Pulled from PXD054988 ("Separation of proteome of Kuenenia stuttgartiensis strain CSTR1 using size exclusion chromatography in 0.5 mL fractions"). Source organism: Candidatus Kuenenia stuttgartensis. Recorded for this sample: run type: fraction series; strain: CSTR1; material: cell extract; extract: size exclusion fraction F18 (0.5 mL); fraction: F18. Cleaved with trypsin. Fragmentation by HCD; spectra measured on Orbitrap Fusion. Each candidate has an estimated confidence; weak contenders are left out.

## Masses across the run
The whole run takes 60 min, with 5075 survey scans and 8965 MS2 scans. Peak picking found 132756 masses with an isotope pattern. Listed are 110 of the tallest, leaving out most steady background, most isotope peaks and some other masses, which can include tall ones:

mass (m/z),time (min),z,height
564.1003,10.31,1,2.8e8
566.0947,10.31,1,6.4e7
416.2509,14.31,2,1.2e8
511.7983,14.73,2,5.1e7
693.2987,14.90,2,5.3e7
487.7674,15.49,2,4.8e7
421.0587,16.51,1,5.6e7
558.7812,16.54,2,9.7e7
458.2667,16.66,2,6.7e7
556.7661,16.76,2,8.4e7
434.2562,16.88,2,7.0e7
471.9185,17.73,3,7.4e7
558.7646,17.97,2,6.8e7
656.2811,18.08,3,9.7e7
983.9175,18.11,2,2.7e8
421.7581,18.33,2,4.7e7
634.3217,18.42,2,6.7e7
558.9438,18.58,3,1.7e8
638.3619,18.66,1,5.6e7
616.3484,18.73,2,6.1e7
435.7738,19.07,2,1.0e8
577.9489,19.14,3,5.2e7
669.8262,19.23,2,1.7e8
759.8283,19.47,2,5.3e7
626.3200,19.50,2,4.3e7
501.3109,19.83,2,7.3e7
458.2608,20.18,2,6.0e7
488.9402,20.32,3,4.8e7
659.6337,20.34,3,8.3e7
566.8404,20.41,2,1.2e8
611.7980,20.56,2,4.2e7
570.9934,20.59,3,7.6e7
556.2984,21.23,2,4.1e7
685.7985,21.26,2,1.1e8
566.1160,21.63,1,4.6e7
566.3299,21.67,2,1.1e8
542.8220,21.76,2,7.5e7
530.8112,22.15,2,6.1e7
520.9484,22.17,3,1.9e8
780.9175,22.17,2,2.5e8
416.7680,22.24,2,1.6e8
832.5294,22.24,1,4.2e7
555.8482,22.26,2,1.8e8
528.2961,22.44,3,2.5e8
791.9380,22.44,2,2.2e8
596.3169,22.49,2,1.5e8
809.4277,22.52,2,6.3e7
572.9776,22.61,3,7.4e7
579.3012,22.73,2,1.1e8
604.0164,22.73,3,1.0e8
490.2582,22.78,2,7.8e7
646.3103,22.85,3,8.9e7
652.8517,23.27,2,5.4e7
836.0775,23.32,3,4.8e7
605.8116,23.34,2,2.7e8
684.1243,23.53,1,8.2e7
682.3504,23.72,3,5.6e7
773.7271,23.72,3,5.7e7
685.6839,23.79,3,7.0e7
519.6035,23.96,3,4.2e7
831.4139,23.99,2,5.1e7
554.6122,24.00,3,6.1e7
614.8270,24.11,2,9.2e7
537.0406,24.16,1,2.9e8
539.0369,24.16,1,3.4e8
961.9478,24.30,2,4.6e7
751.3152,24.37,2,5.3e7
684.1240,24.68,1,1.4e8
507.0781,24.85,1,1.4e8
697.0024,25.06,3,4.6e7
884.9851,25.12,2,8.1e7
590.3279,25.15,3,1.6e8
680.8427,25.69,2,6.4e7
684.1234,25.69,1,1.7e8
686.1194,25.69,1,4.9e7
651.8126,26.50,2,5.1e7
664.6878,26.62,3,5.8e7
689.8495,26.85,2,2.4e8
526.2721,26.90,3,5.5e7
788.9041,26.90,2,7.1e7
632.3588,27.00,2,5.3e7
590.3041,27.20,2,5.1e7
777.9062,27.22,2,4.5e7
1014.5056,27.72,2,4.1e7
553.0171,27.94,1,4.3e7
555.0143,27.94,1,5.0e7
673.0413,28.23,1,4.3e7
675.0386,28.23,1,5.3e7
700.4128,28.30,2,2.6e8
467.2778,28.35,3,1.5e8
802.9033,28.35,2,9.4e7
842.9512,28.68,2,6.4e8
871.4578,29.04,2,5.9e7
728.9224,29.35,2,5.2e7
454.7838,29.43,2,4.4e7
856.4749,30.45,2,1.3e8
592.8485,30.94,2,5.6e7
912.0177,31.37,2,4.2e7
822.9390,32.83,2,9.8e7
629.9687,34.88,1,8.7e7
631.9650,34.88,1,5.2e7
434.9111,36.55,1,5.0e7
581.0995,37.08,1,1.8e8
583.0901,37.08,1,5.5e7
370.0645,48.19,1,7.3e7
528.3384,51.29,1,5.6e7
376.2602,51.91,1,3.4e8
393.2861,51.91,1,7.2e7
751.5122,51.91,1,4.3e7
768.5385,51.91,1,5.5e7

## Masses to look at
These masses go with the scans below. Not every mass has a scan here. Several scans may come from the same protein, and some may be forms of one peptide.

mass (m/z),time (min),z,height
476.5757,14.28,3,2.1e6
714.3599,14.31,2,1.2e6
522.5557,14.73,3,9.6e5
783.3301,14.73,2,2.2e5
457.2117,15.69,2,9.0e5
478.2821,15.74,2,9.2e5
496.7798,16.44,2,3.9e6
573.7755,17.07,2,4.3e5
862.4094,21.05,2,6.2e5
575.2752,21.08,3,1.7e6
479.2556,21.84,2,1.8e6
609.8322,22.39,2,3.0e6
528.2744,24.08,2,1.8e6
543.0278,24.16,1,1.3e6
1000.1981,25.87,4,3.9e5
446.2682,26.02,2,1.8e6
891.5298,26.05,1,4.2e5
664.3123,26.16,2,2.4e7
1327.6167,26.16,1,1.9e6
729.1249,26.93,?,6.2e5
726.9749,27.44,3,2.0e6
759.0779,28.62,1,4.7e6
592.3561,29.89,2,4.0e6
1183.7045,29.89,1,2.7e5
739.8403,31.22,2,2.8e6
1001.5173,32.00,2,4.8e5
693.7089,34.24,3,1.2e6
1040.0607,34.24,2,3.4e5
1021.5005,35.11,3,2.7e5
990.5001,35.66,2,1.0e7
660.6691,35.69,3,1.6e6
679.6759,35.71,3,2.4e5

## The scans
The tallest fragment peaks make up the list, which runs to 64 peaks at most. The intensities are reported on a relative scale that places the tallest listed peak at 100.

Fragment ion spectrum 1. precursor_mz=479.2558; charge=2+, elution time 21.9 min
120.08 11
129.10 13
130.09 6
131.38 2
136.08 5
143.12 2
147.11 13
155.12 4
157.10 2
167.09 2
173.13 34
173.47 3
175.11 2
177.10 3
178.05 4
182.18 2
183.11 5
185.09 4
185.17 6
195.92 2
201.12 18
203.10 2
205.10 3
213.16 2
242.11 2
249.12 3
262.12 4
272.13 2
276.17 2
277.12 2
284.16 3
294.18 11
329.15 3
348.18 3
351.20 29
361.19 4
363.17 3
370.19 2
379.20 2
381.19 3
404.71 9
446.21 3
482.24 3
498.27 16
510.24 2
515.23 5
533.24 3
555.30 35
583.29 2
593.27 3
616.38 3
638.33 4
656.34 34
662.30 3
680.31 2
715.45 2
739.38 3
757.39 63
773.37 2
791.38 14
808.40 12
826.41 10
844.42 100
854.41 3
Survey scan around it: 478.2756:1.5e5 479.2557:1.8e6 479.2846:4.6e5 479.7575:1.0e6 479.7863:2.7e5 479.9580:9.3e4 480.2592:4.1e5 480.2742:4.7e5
Assigned peaks: y1 +K at 147.11; y2 +F at 294.18; y3 +G at 351.20; y4 +F at 498.27; y5 +G at 555.30; y6 +T at 656.34; y7 +T at 757.39; y7++ at 379.20; y8 +S at 844.42; b2 +IS at 201.12; y1-H2O at 129.10; y1-NH3 at 130.09; y2-H2O at 276.17; y6-H2O at 638.33; y7-H2O at 739.38; y7-H2O++ at 370.19; y8-H2O at 826.41; b2-H2O at 183.11; b3-H2O at 284.16; a2 at 173.13; internal TT-CO at 175.11; internal GF-CO at 177.10; internal TT-H2O at 185.09; internal TT at 203.10; internal GF at 205.10; internal GFG at 262.12; internal TGFG at 363.17; immonium F at 120.08
Matches:
1. ISTTGFGFK (prob. 99%)

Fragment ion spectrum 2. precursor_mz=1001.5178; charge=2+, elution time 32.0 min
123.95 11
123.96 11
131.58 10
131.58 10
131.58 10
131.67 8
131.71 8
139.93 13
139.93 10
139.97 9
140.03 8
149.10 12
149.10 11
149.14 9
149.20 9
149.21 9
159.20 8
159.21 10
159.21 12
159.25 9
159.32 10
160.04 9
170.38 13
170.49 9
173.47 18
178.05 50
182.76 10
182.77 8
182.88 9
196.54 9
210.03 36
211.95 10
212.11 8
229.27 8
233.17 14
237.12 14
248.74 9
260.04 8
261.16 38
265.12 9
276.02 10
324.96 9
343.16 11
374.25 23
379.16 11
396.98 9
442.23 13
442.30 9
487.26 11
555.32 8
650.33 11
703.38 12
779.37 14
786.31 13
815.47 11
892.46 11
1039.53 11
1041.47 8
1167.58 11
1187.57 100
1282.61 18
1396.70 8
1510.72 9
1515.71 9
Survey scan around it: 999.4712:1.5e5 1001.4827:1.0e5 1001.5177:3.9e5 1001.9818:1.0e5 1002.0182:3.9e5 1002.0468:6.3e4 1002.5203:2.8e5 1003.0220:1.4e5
Assigned peaks: -
Matches: unassigned
Part of the spectrum fits: TYNLDLDQFIEYGASPR (2+), giving b2 at 265.12; b3 at 379.16; y5 at 487.26; y6 at 650.33; y7 at 779.37; y8 at 892.46; y9 at 1039.53; y10 at 1167.58; y11 at 1282.61; y13 at 1510.72

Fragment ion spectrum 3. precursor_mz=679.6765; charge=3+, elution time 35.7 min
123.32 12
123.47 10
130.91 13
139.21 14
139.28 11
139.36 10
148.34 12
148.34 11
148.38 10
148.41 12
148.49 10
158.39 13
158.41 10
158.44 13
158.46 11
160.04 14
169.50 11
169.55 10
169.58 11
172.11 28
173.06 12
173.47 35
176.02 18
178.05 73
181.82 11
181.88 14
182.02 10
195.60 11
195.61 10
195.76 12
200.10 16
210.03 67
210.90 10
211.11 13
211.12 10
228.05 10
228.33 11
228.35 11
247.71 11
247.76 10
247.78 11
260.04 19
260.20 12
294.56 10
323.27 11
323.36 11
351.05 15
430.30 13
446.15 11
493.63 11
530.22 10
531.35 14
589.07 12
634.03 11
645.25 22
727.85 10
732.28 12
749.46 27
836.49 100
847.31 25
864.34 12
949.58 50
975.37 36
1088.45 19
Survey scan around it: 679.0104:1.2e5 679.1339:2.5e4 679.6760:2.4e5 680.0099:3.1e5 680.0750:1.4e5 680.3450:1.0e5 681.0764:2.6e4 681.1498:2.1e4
Assigned peaks: y2 +LK at 260.20; y4 +GL at 430.30; y5 +T at 531.35; y7 +AF at 749.46; y8 +S at 836.49; y9 +L at 949.58; b2 +[Carbamidomethyl]-AA at 200.10; b5 +DSQ at 530.22; b6 +D at 645.25; b7 +S at 732.28; b8 +D at 847.31; b9 +Q at 975.37; b10 +L at 1088.45; a2 at 172.11; internal DSQD at 446.15
Matches:
1. [Carbamidomethyl]-AADSQDSDQLLSAFTGLLK (prob. 70%)

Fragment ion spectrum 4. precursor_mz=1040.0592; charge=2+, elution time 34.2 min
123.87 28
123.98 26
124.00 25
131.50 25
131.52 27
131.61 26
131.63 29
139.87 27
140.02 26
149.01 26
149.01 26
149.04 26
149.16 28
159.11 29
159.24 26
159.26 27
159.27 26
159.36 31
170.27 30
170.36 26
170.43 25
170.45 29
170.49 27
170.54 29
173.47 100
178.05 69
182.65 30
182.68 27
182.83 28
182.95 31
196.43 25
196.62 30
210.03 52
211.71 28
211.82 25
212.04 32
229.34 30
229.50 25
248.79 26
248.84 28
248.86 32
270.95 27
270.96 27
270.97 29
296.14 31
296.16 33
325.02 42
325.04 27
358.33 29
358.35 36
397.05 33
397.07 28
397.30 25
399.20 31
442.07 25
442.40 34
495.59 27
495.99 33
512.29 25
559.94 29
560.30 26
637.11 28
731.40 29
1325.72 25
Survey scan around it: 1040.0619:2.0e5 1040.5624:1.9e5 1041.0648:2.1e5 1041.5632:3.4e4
Assigned peaks: y11 at 1325.72; b4 at 399.20; b5 +I at 512.29
Matches:
1. AVNNILEGILKDDFNYIK (prob. 60%)

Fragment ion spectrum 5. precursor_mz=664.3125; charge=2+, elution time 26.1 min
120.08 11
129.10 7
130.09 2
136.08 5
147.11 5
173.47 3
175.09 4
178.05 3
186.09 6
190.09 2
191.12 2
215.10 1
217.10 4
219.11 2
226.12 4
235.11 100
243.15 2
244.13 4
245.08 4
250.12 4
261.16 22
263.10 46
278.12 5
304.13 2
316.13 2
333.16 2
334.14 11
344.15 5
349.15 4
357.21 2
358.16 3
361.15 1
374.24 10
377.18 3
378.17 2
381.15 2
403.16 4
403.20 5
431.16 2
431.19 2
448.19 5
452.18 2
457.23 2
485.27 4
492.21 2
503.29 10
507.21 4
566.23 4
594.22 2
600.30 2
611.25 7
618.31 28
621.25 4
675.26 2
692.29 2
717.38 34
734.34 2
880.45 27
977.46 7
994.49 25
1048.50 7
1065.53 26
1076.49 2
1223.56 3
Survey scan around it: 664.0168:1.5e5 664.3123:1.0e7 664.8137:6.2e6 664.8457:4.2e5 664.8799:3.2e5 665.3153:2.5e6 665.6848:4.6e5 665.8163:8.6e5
Assigned peaks: y1 +K at 147.11; y2 +N at 261.16; y3 +I at 374.24; y4 +E at 503.29; y5 +D at 618.31; y6 +V at 717.38; y7 +Y at 880.45; y8 +N at 994.49; y9 +A at 1065.53; b2 +DF at 263.10; b3 +A at 334.14; b4 +N at 448.19; b5 +Y at 611.25; y1-H2O at 129.10; y1-NH3 at 130.09; y2-H2O at 243.15; y2-NH3 at 244.13; y3-NH3 at 357.21; y4-H2O at 485.27; y5-H2O at 600.30; y8-NH3 at 977.46; y9-NH3 at 1048.50; b3-H2O at 316.13; b4-NH3 at 431.16; b5-NH3 at 594.22; a2 at 235.11; internal AN at 186.09; internal FA-CO at 191.12; internal VD at 215.10; internal FA at 219.11; internal DE at 245.08; internal NY-CO at 250.12; internal NY at 278.12; internal FAN at 333.16; internal VDE at 344.15; internal ANY at 349.15; internal DEI at 358.16; internal NYV at 377.18; internal YVD at 378.17; internal VDEI at 457.23; internal NYVD at 492.21; internal YVDE at 507.21; immonium F at 120.08; immonium Y at 136.08
Matches:
1. DFANYVDEINK (prob. 99%)

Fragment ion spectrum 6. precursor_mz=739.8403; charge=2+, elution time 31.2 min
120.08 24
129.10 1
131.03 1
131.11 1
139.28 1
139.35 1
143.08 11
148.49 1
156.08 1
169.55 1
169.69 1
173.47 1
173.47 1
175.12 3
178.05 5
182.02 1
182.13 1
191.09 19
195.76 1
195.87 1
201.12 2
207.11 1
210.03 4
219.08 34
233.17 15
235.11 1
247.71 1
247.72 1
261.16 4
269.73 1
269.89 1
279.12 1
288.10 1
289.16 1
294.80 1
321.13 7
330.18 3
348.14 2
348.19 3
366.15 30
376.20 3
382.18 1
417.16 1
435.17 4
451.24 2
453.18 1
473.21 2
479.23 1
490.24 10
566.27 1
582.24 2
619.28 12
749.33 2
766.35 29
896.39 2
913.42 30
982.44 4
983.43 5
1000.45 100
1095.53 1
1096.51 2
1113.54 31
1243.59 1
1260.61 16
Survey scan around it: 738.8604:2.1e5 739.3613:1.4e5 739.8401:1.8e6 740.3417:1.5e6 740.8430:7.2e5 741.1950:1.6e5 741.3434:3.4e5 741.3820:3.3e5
Assigned peaks: y1 +R at 175.12; y2 +N at 289.16; y3 +S at 376.20; y4 +N at 490.24; y5 +E at 619.28; y6 +F at 766.35; y7 +F at 913.42; y8 +S at 1000.45; y9 +I at 1113.54; y10 +F at 1260.61; b2 +SM at 219.08; b3 +F at 366.15; b4 +I at 479.23; b5 +S at 566.27; y4-NH3 at 473.21; y6-NH3 at 749.33; y7-NH3 at 896.39; y8-H2O at 982.44; y8-NH3 at 983.43; y9-H2O at 1095.53; y9-NH3 at 1096.51; y10-NH3 at 1243.59; b3-H2O at 348.14; a2 at 191.09; a4 at 451.24; internal IS at 201.12; internal SF-CO at 207.11; internal FI-CO at 233.17; internal SF at 235.11; internal FI at 261.16; internal MF at 279.12; internal FIS-H2O at 330.18; internal FIS at 348.19; internal SFF at 382.18; immonium F at 120.08
Matches:
1. SMFISFFENSNR (prob. 99%)

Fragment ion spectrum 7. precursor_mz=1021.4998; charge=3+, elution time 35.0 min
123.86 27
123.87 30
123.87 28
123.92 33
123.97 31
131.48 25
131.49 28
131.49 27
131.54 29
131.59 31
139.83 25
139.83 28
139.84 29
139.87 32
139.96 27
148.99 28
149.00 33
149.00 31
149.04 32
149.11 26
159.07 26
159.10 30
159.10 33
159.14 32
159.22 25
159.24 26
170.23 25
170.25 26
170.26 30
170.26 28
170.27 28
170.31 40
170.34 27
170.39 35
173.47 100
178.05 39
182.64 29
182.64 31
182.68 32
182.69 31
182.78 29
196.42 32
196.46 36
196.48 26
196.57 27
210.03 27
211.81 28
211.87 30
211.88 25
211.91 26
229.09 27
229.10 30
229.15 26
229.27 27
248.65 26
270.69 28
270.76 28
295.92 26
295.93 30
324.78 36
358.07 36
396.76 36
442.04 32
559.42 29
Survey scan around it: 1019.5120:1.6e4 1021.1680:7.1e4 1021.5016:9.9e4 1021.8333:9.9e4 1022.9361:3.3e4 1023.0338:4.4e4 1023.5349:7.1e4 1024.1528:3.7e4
Assigned peaks: -
Matches: unidentified

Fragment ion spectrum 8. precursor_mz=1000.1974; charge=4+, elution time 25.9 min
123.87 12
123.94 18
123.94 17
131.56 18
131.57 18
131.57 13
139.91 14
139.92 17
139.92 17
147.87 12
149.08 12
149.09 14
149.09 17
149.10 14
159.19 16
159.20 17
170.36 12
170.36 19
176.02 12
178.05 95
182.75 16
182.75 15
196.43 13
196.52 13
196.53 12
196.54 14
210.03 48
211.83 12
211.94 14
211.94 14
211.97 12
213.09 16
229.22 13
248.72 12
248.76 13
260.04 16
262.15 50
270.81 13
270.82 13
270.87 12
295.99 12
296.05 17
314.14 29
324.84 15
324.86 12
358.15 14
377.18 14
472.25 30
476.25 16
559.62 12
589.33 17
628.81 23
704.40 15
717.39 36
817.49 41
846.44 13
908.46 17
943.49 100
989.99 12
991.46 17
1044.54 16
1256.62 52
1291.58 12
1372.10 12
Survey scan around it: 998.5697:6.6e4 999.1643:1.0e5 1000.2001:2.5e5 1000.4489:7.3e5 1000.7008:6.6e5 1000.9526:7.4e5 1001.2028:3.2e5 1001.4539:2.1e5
Assigned peaks: y2 +SR at 262.15; y3 +D at 377.18; y4 +V at 476.25; y5 +I at 589.33; y7 +GA at 717.39; y8 +E at 846.44; y9 +P at 943.49; y9++ at 472.25; y10 +T at 1044.54; y12 +PD at 1256.62; y12++ at 628.81; b6 at 704.40; b7 +I at 817.49; b17++ at 908.46; b18++ +Y at 989.99; b23++ at 1291.58; internal PDT at 314.14
Matches:
1. KVFLTDIPKQDSDGDGVYDEDDEC[Carbamidomethyl]PDTPEGAIVDSR (prob. 90%)

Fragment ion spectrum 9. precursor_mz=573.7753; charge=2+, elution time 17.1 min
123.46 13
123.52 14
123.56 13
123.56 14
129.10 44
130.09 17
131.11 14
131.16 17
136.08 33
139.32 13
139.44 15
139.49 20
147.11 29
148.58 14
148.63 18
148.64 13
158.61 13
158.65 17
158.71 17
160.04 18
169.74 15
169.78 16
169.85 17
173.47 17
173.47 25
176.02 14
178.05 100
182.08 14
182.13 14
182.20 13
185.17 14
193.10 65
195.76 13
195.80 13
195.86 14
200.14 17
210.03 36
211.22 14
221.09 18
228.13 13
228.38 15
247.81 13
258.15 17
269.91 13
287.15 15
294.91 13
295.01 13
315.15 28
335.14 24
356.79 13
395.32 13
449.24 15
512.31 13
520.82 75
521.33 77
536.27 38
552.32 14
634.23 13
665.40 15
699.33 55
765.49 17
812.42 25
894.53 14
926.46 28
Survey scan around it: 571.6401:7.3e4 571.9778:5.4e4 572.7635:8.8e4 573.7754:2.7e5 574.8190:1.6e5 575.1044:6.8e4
Assigned peaks: y1 +K at 147.11; y4 +STN at 449.24; y5 +S at 536.27; y6 +Y at 699.33; y7 +L at 812.42; y8 +N at 926.46; b2 +GY at 221.09; b3 +N at 335.14; y1-H2O at 129.10; y1-NH3 at 130.09; a2 at 193.10; immonium Y at 136.08
Matches:
1. GYNLYSSTNK (prob. 99%)

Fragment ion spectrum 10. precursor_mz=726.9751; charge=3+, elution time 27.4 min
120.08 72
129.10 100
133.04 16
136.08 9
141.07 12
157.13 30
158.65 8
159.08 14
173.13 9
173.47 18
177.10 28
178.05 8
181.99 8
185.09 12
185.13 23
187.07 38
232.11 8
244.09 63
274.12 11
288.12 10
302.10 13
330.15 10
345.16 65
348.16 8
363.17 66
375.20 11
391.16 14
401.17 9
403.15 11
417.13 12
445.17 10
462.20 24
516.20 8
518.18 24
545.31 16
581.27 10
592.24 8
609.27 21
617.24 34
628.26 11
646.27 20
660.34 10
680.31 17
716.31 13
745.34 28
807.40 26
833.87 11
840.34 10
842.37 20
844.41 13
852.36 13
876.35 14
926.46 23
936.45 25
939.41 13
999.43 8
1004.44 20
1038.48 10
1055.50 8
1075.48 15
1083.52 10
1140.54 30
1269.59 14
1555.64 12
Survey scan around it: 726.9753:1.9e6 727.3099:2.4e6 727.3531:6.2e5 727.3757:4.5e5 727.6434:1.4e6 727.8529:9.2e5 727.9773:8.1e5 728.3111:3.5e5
Assigned peaks: -
Matches: not identified

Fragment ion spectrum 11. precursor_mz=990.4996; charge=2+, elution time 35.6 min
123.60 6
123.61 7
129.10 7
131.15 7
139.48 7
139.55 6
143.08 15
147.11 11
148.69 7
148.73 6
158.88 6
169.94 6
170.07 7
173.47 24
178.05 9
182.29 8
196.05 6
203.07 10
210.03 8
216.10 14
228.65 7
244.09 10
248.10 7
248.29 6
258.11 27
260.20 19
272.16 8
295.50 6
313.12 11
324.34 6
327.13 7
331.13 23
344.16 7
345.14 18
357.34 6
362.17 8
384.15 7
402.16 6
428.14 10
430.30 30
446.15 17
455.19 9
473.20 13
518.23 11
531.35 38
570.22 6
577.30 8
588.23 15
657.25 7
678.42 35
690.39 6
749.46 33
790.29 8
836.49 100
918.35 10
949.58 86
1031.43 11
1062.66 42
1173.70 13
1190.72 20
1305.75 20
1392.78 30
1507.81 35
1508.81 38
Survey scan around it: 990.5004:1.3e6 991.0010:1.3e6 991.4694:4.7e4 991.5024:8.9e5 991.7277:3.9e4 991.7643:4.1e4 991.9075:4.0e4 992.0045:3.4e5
Assigned peaks: y1 +K at 147.11; y2 +L at 260.20; y4 +GL at 430.30; y5 +T at 531.35; y6 +F at 678.42; y7 +A at 749.46; y8 +S at 836.49; y9 +L at 949.58; y10 +L at 1062.66; y11 +Q at 1190.72; y12 +D at 1305.75; y13 +S at 1392.78; y14 +D at 1507.81; b2 +AA at 143.08; b3 +D at 258.11; b4 +S at 345.14; b5 +Q at 473.20; b6 +D at 588.23; b8 +SD at 790.29; b9 +Q at 918.35; b10 +L at 1031.43; y1-H2O at 129.10; y11-NH3 at 1173.70; b4-H2O at 327.13; b5-H2O at 455.19; b6-H2O at 570.22; b7-H2O at 657.25; internal DS at 203.07; internal SQ at 216.10; internal QD at 244.09; internal LSA at 272.16; internal DSQ-H2O at 313.12; internal DSQ at 331.13; internal ADSQ at 402.16; internal DSQD at 446.15; y14 isotope at 1508.81
Matches:
1. AADSQDSDQLLSAFTGLLK (prob. 99%)

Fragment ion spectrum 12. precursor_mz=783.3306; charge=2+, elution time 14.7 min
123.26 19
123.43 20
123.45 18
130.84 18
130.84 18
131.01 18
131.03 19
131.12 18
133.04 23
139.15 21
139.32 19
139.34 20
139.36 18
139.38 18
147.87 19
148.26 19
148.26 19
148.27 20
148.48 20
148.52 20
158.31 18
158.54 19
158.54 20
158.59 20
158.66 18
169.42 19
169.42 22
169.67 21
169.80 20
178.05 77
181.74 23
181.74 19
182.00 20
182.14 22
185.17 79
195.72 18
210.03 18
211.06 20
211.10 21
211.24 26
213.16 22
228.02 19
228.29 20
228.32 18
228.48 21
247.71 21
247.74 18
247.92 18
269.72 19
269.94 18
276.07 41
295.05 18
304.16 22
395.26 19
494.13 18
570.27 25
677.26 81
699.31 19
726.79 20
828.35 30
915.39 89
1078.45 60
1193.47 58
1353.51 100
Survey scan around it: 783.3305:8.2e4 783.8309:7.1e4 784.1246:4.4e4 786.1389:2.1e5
Assigned peaks: y2 +ER at 304.16; y4 +HE at 570.27; y5 +E at 699.31; y6 +E at 828.35; y7 +S at 915.39; y8 +Y at 1078.45; y9 +D at 1193.47; y10 +C[Carbamidomethyl] at 1353.51; y10++ at 677.26; y11++ +V at 726.79; b2 +LV at 213.16; a2 at 185.17; immonium C(cam) at 133.04
Matches:
1. LVC[Carbamidomethyl]DYSEEHEER (prob. 99%)

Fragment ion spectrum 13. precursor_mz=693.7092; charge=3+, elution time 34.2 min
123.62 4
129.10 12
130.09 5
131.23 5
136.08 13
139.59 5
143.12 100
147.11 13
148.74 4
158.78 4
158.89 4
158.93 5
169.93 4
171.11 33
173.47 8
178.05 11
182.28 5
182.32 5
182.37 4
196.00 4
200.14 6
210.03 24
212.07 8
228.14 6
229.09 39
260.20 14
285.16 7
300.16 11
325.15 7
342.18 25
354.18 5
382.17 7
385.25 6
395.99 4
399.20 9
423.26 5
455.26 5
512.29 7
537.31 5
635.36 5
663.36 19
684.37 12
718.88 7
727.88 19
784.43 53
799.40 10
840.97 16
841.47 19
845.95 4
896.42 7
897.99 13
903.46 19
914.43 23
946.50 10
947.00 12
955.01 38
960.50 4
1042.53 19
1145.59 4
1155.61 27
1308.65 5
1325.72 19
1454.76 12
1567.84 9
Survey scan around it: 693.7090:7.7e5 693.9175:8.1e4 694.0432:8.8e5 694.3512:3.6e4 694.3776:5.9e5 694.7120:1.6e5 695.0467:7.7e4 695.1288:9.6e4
Assigned peaks: y1 +K at 147.11; y2 +I at 260.20; y3 +Y at 423.26; y4 +N at 537.31; y5 +F at 684.37; y6 +D at 799.40; y7 +D at 914.43; y8 +K at 1042.53; y9 +L at 1155.61; y11 +GI at 1325.72; y11++ at 663.36; y12 +E at 1454.76; y12++ at 727.88; y13 +L at 1567.84; y13++ at 784.43; y14++ +I at 840.97; y15++ +N at 897.99; y16++ +N at 955.01; b2 +AV at 171.11; b3 +N at 285.16; b4 +N at 399.20; b5 +I at 512.29; y1-H2O at 129.10; y1-NH3 at 130.09; y7-H2O at 896.42; y12-H2O++ at 718.88; y16-NH3++ at 946.50; b4-NH3 at 382.17; a2 at 143.12; internal NI-CO at 200.14; internal NI at 228.14; internal NN at 229.09; internal LEG at 300.16; internal NNI at 342.18; internal NNIL at 455.26; immonium Y at 136.08; y14++ isotope at 841.47; y16-NH3++ isotope at 947.00
Matches:
1. AVNNILEGILKDDFNYIK (prob. 99%)

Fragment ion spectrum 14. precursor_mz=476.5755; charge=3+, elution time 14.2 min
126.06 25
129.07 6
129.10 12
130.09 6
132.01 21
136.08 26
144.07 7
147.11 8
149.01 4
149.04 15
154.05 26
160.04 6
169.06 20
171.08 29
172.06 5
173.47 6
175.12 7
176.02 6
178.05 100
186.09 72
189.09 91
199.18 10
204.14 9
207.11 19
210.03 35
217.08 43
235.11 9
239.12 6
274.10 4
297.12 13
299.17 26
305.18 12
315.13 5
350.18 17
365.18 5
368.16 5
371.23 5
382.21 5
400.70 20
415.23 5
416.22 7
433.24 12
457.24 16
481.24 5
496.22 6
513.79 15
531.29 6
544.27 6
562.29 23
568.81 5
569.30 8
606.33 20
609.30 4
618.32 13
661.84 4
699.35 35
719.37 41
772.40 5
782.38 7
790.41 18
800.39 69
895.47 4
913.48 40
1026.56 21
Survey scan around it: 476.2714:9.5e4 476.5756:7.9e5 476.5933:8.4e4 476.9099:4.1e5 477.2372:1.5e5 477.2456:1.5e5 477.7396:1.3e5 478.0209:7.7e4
Assigned peaks: y1 +K at 147.11; y2 +G at 204.14; y3 +T at 305.18; y4 +Q at 433.24; y5 +E at 562.29; y6 +H at 699.35; y6++ at 350.18; y7 +T at 800.39; y7++ at 400.70; y8 +I at 913.48; y8++ at 457.24; y9 +I at 1026.56; y9++ at 513.79; y11++ +GQ at 606.33; b2 +SE at 217.08; b3 +G at 274.10; y1-H2O at 129.10; y1-NH3 at 130.09; y4-H2O at 415.23; y4-NH3 at 416.22; y5-H2O at 544.27; y7-H2O at 782.38; y8-H2O at 895.47; y10-H2O++ at 568.81; y10-NH3++ at 569.30; y12-H2O++ at 661.84; a2 at 189.09; internal GQ at 186.09; internal TH at 239.12; internal EGQ-H2O at 297.12; internal GQI at 299.17; internal EGQ at 315.13; internal THE at 368.16; internal ITHE at 481.24; internal THEQ at 496.22
Matches:
1. SEGQIITHEQTGK (prob. 99%)

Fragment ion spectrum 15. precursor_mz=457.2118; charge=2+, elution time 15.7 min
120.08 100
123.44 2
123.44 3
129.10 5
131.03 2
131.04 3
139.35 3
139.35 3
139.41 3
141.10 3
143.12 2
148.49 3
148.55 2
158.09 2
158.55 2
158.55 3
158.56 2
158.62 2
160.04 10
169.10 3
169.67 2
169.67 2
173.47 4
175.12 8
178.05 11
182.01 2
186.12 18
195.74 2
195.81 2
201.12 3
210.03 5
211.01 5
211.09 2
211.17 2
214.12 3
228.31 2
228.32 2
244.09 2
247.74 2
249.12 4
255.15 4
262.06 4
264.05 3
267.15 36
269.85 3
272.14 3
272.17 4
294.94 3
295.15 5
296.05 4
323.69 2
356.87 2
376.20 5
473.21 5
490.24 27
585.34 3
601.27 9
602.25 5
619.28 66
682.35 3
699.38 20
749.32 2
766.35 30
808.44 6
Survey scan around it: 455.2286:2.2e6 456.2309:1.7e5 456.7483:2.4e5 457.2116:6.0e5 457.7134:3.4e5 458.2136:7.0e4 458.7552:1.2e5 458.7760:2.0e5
Compared with scan 6, the neutral mass is about 565.26 Da lighter. The peaks in common include that scan's y1, y3, y4, y5 and y6.
Assigned peaks: y1 +R at 175.12; y3 +SN at 376.20; y4 +N at 490.24; y5 +E at 619.28; y6 +F at 766.35; b2 +FF at 295.15; y1-NH3 at 158.09; y2-NH3 at 272.14; y4-NH3 at 473.21; y5-H2O at 601.27; y5-NH3 at 602.25; y6-NH3 at 749.32; a2 at 267.15; internal EN at 244.09; immonium F at 120.08
Matches:
1. FFENSNR (prob. 99%)

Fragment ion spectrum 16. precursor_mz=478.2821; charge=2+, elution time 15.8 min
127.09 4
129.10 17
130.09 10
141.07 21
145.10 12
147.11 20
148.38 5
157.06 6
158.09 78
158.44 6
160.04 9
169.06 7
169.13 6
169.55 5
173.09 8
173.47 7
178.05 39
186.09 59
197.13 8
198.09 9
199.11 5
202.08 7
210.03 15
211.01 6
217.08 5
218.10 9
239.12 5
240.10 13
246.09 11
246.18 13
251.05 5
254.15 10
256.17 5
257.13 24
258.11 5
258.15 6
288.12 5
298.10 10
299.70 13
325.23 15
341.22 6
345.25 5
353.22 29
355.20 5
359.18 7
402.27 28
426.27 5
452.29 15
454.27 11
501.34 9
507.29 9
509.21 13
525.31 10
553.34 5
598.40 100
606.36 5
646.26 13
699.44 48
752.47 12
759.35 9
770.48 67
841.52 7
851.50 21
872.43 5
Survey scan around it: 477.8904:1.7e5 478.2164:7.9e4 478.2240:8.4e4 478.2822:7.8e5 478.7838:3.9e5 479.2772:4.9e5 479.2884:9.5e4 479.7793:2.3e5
Assigned peaks: y1 +K at 147.11; y2 +V at 246.18; y3 +V at 345.25; y4 +G at 402.27; y5 +V at 501.34; y6 +P at 598.40; y6++ at 299.70; y7 +T at 699.44; y8 +A at 770.48; y9 +A at 841.52; b2 +NA at 186.09; b3 +A at 257.13; y1-H2O at 129.10; y1-NH3 at 130.09; y7-H2O++ at 341.22; y8-H2O at 752.47; b2-NH3 at 169.06; b3-H2O at 239.12; b3-NH3 at 240.10; a2 at 158.09; internal AT-CO at 145.10; internal PV-CO at 169.13; internal AT at 173.09; internal PV at 197.13; internal TP at 199.11; internal PVG at 254.15; internal VGV at 256.17; internal PVGV at 353.22; internal TPVG at 355.20; internal PVGVV at 452.29
Matches:
1. NAATPVGVVK (prob. 99%)

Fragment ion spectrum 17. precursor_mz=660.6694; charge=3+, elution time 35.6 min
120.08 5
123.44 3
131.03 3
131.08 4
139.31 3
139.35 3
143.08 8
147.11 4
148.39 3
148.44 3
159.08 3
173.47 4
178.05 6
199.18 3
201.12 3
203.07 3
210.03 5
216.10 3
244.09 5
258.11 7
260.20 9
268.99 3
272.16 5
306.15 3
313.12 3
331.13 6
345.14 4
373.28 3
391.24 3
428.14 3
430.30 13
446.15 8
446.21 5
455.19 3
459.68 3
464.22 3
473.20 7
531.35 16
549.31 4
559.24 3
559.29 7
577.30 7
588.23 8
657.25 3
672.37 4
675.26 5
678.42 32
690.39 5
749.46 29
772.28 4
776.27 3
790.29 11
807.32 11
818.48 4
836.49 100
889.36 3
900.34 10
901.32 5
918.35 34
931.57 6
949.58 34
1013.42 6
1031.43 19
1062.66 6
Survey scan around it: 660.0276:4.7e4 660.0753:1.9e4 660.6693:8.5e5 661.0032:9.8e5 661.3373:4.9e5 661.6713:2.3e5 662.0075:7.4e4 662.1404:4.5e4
The same neutral mass as scan 11, in a different charge state and at about the same time. Recurring here: that scan's y2, y4, y5, y6, y7, y8, y9 and y10.
Assigned peaks: y1 +K at 147.11; y2 +L at 260.20; y3 +L at 373.28; y4 +G at 430.30; y5 +T at 531.35; y6 +F at 678.42; y7 +A at 749.46; y8 +S at 836.49; y9 +L at 949.58; y10 +L at 1062.66; b2 +AA at 143.08; b3 +D at 258.11; b4 +S at 345.14; b5 +Q at 473.20; b6 +D at 588.23; b7 +S at 675.26; b8 +D at 790.29; b9 +Q at 918.35; b10 +L at 1031.43; y8-H2O at 818.48; y9-H2O at 931.57; b5-H2O at 455.19; b7-H2O at 657.25; b8-H2O at 772.28; b9-H2O at 900.34; b9-NH3 at 901.32; b10-H2O at 1013.42; internal SA-CO at 131.08; internal SA at 159.08; internal LS at 201.12; internal DS at 203.07; internal SQ at 216.10; internal QD at 244.09; internal LSA at 272.16; internal SAF at 306.15; internal DSQ-H2O at 313.12; internal DSQ at 331.13; internal DSQD at 446.15; immonium F at 120.08
Matches:
1. AADSQDSDQLLSAFTGLLK (prob. 99%)

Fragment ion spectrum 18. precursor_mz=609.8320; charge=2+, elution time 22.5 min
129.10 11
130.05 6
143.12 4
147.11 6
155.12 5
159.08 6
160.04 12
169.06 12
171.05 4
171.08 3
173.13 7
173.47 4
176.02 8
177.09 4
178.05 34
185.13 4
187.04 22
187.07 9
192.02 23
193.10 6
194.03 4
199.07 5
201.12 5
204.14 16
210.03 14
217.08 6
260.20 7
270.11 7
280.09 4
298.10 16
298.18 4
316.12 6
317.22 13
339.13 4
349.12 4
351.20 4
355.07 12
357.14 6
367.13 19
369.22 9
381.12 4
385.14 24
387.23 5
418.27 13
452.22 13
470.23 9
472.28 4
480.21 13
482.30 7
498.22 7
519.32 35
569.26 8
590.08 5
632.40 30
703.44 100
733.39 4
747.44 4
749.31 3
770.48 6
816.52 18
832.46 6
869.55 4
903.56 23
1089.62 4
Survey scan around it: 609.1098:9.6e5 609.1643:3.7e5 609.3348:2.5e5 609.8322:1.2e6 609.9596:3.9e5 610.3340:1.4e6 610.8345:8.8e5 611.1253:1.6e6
Assigned peaks: y1 +K at 147.11; y2 +G at 204.14; y3 +L at 317.22; y4 +T at 418.27; y5 +T at 519.32; y6 +I at 632.40; y7 +A at 703.44; y8 +I at 816.52; y9 +S at 903.56; y11 +GE at 1089.62; b2 +EG at 187.07; b3 +E at 316.12; y1-H2O at 129.10; b2-H2O at 169.06; b3-H2O at 298.10; b4-H2O at 385.14; b5-H2O at 498.22; b6-H2O at 569.26; a2 at 159.08; internal SI-CO at 173.13; internal IA at 185.13; internal ES-H2O at 199.07; internal SI at 201.12; internal ES at 217.08; internal AITT at 387.23
Matches:
1. EGESIAITTLGK (prob. 99%)

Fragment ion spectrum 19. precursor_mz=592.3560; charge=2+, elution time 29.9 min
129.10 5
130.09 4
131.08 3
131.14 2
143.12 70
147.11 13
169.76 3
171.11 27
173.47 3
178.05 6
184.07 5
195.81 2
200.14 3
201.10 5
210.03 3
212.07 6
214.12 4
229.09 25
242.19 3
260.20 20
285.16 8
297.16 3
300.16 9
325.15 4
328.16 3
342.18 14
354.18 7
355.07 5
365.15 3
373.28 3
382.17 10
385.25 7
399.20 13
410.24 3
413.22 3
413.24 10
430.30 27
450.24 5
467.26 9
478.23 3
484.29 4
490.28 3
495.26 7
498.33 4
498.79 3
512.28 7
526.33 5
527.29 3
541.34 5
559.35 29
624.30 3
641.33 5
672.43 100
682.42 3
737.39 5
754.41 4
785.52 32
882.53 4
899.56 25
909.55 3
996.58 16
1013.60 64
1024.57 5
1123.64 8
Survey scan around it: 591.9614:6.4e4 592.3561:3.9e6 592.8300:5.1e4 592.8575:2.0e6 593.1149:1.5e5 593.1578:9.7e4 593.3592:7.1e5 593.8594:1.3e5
Against scan 13, this peptide measures about 895.41 Da lighter. Shared peaks include that scan's b2, b3, b4, b5, y1 and y2. Moved by the same mass: that scan's y11 to 430.30 (y4 here), y12 to 559.35 (y5 here), y13 to 672.43 (y6 here).
Assigned peaks: y1 +K at 147.11; y2 +L at 260.20; y3 +I at 373.28; y4 +G at 430.30; y5 +E at 559.35; y6 +L at 672.43; y7 +I at 785.52; y8 +N at 899.56; y9 +N at 1013.60; b2 +AV at 171.11; b3 +N at 285.16; b4 +N at 399.20; b5 +I at 512.28; b7 +LE at 754.41; y1-H2O at 129.10; y1-NH3 at 130.09; y2-H2O at 242.19; y5-H2O at 541.34; y8-NH3 at 882.53; y9-NH3 at 996.58; y9-NH3++ at 498.79; b4-NH3 at 382.17; b5-NH3 at 495.26; b7-NH3 at 737.39; a2 at 143.12; a5 at 484.29; internal NN-CO at 201.10; internal VN at 214.12; internal NN at 229.09; internal LEG at 300.16; internal VNN at 328.16; internal NNI at 342.18; internal ILEG at 413.24
Matches:
1. AVNNILEGILK (prob. 99%)

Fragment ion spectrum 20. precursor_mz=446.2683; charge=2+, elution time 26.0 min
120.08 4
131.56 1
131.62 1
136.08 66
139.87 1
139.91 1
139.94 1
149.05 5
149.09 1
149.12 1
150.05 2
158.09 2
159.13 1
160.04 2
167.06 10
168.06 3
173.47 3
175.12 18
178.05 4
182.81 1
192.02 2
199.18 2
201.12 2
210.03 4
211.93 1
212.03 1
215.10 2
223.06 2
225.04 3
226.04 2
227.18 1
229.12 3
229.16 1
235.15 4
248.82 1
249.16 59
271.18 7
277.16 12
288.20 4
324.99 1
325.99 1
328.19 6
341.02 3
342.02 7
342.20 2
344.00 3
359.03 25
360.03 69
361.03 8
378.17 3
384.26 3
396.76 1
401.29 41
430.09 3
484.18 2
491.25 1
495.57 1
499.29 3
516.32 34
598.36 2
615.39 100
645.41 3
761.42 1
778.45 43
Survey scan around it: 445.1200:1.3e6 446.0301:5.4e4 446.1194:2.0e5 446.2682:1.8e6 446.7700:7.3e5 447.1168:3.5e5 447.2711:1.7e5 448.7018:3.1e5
Assigned peaks: y1 +R at 175.12; y2 +L at 288.20; y3 +L at 401.29; y4 +D at 516.32; y5 +V at 615.39; y6 +Y at 778.45; b2 +LY at 277.16; b4 +VD at 491.25; y1-NH3 at 158.09; y2-NH3 at 271.18; y3-NH3 at 384.26; y4-NH3 at 499.29; y5-NH3 at 598.36; y6-NH3 at 761.42; a2 at 249.16; internal LL-CO at 199.18; internal DL-CO at 201.12; internal VD at 215.10; internal LL at 227.18; internal DL at 229.12; internal VDL at 328.19; internal DLL at 342.20; internal YVD at 378.17; immonium Y at 136.08
Matches:
1. LYVDLLR (prob. 99%)

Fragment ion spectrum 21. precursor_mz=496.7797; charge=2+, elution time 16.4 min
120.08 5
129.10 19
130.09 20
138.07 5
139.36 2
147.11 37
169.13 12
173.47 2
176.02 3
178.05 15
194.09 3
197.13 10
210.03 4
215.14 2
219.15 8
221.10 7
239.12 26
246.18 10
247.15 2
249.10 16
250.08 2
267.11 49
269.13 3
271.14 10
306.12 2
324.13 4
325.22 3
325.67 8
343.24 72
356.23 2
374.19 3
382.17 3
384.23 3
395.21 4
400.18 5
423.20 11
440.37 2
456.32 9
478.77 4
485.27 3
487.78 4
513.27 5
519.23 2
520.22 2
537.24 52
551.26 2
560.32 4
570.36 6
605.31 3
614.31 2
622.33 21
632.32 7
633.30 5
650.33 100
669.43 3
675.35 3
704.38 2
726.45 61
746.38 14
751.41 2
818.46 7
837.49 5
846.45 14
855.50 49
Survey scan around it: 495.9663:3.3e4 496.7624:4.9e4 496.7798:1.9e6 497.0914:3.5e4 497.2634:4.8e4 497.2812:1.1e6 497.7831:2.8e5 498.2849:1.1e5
Assigned peaks: y1 +K at 147.11; y2 +V at 246.18; y3 +P at 343.24; y4 +L at 456.32; y5 +N at 570.36; y6 +V at 669.43; y7 +G at 726.45; y8 +E at 855.50; b2 +HE at 267.11; b3 +G at 324.13; b4 +V at 423.20; b5 +N at 537.24; b5++ at 269.13; b6 +L at 650.33; b6++ at 325.67; b7++ +P at 374.19; b8 +V at 846.45; y1-H2O at 129.10; y1-NH3 at 130.09; y3-H2O at 325.22; y8-H2O at 837.49; b2-H2O at 249.10; b3-H2O at 306.12; b5-H2O at 519.23; b5-NH3 at 520.22; b6-H2O at 632.32; b6-NH3 at 633.30; a2 at 239.12; a4 at 395.21; a6 at 622.33; a8 at 818.46; prec-H2O++ at 487.78; internal PV-CO at 169.13; internal PV at 197.13; internal GVN at 271.14; internal GVNL at 384.23; internal EGVN at 400.18
Matches:
1. HEGVNLPVK (prob. 99%)

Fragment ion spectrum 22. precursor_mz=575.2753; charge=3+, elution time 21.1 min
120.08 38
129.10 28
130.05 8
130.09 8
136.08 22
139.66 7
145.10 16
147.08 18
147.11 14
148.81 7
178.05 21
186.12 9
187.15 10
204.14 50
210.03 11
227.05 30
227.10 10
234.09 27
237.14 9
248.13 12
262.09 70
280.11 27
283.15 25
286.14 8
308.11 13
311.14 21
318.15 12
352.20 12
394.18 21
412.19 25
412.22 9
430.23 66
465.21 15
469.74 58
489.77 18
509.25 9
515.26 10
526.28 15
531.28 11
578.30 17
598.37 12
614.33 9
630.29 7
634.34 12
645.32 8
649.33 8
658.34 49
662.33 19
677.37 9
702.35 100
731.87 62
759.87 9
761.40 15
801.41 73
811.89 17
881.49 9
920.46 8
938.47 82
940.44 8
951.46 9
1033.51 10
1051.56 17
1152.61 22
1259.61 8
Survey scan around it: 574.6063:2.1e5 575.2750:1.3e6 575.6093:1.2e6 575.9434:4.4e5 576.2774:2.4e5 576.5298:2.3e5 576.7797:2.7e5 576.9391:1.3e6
Assigned peaks: y1 +K at 147.11; y2 +G at 204.14; y4 +PE at 430.23; y5 +T at 531.28; y6 +N at 645.32; y7 +G at 702.35; y8 +V at 801.41; y9 +H at 938.47; y9++ at 469.74; y10 +I at 1051.56; y10++ at 526.28; y11 +T at 1152.61; y12++ +Y at 658.34; y13++ +F at 731.87; y14++ +C[Carbamidomethyl] at 811.89; b2 +TC[Carbamidomethyl] at 262.09; y1-H2O at 129.10; y1-NH3 at 130.09; y2-H2O at 186.12; y4-H2O at 412.22; y9-H2O at 920.46; y12-H2O++ at 649.33; a2 at 234.09; internal PE at 227.10; internal HV at 237.14; internal C[Carbamidomethyl]F-CO at 280.11; internal FY-CO at 283.15; internal C[Carbamidomethyl]F at 308.11; internal FY at 311.14; internal TIH at 352.20; internal FYT-H2O at 394.18; internal FYT at 412.19; internal YTIH at 515.26; immonium F at 120.08; immonium Y at 136.08
Matches:
1. TC[Carbamidomethyl]FYTIHVGNTPEGK (prob. 99%)

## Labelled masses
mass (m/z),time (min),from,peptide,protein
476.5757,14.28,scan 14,SEGQIITHEQTGK,Cytochrome c (Q1Q4Z1)
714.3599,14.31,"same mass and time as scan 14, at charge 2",SEGQIITHEQTGK,Cytochrome c (Q1Q4Z1)
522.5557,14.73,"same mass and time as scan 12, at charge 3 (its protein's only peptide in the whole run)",LVC[Carbamidomethyl]DYSEEHEER,PhoU domain-containing protein (Q1Q3G0) (rests on one peptide)
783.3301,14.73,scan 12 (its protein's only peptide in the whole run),LVC[Carbamidomethyl]DYSEEHEER,PhoU domain-containing protein (Q1Q3G0) (rests on one peptide)
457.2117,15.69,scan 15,FFENSNR,Cytochrome c (Q1Q4Z1)
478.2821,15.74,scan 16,NAATPVGVVK,Cobalt-precorrin-3b C17-methyltransferase (A0A2C9CKP3)
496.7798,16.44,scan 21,HEGVNLPVK,Cytochrome c (Q1Q4Z1)
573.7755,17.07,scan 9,GYNLYSSTNK,Cobalt-precorrin-3b C17-methyltransferase (A0A2C9CKP3)
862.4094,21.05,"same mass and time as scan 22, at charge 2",TC[Carbamidomethyl]FYTIHVGNTPEGK,Exported protein (Q1Q250)
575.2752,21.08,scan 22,TC[Carbamidomethyl]FYTIHVGNTPEGK,Exported protein (Q1Q250)
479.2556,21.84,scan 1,ISTTGFGFK,Exported protein (Q1Q250)
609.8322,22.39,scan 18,EGESIAITTLGK,Cobalt-precorrin-3b C17-methyltransferase (A0A2C9CKP3)
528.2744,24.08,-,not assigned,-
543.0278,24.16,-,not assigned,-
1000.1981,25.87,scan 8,KVFLTDIPKQDSDGDGVYDEDDEC[Carbamidomethyl]PDTPEGAIVDSR,Exported protein (Q1Q250)
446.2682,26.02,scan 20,LYVDLLR,Cobalt-precorrin-3b C17-methyltransferase (A0A2C9CKP3)
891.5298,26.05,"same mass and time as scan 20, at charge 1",LYVDLLR,Cobalt-precorrin-3b C17-methyltransferase (A0A2C9CKP3)
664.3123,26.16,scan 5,DFANYVDEINK,Cytochrome c (Q1Q4Z1)
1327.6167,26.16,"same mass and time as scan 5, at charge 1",DFANYVDEINK,Cytochrome c (Q1Q4Z1)
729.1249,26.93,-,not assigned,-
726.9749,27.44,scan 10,not assigned,-
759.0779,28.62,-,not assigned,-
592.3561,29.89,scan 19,AVNNILEGILK,Cytochrome c (Q1Q4Z1)
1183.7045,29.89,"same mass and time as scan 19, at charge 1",AVNNILEGILK,Cytochrome c (Q1Q4Z1)
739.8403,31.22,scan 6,SMFISFFENSNR,Cytochrome c (Q1Q4Z1)
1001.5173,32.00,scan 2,not assigned,-
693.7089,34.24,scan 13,AVNNILEGILKDDFNYIK,Cytochrome c (Q1Q4Z1)
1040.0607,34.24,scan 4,AVNNILEGILKDDFNYIK (uncertain),"Cytochrome c (Q1Q4Z1), if the peptide is right"
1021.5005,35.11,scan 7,not assigned,-
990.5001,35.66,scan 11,AADSQDSDQLLSAFTGLLK,Cytochrome c (Q1Q4Z1)
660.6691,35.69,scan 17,AADSQDSDQLLSAFTGLLK,Cytochrome c (Q1Q4Z1)
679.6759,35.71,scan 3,[Carbamidomethyl]-AADSQDSDQLLSAFTGLLK (uncertain),"Cytochrome c (Q1Q4Z1), if the peptide is right"

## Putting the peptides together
- Scans 1, 8 and 22: 3 peptides of Exported protein (MotB_1, Q1Q250, Kuenenia stuttgartiensis). These scans cover residues 201-215, 248-283 and 363-371 of its 395 residues.
- Scans 5, 6, 11, 13, 14, 15, 17, 19 and 21: 8 peptides of Cytochrome c (kuste4313, Q1Q4Z1, Kuenenia stuttgartiensis). These scans cover residues 47-68, 77-94, 106-117, 133-143 and 151-169 of its 181 residues. Scans 3 and 4 may belong here too.
- Scans 9, 16, 18 and 20: 4 peptides of Cobalt-precorrin-3b C17-methyltransferase (cobA_3, A0A2C9CKP3, Kuenenia stuttgartiensis). These scans cover residues 31-37, 179-188, 193-204 and 235-244 of its 252 residues.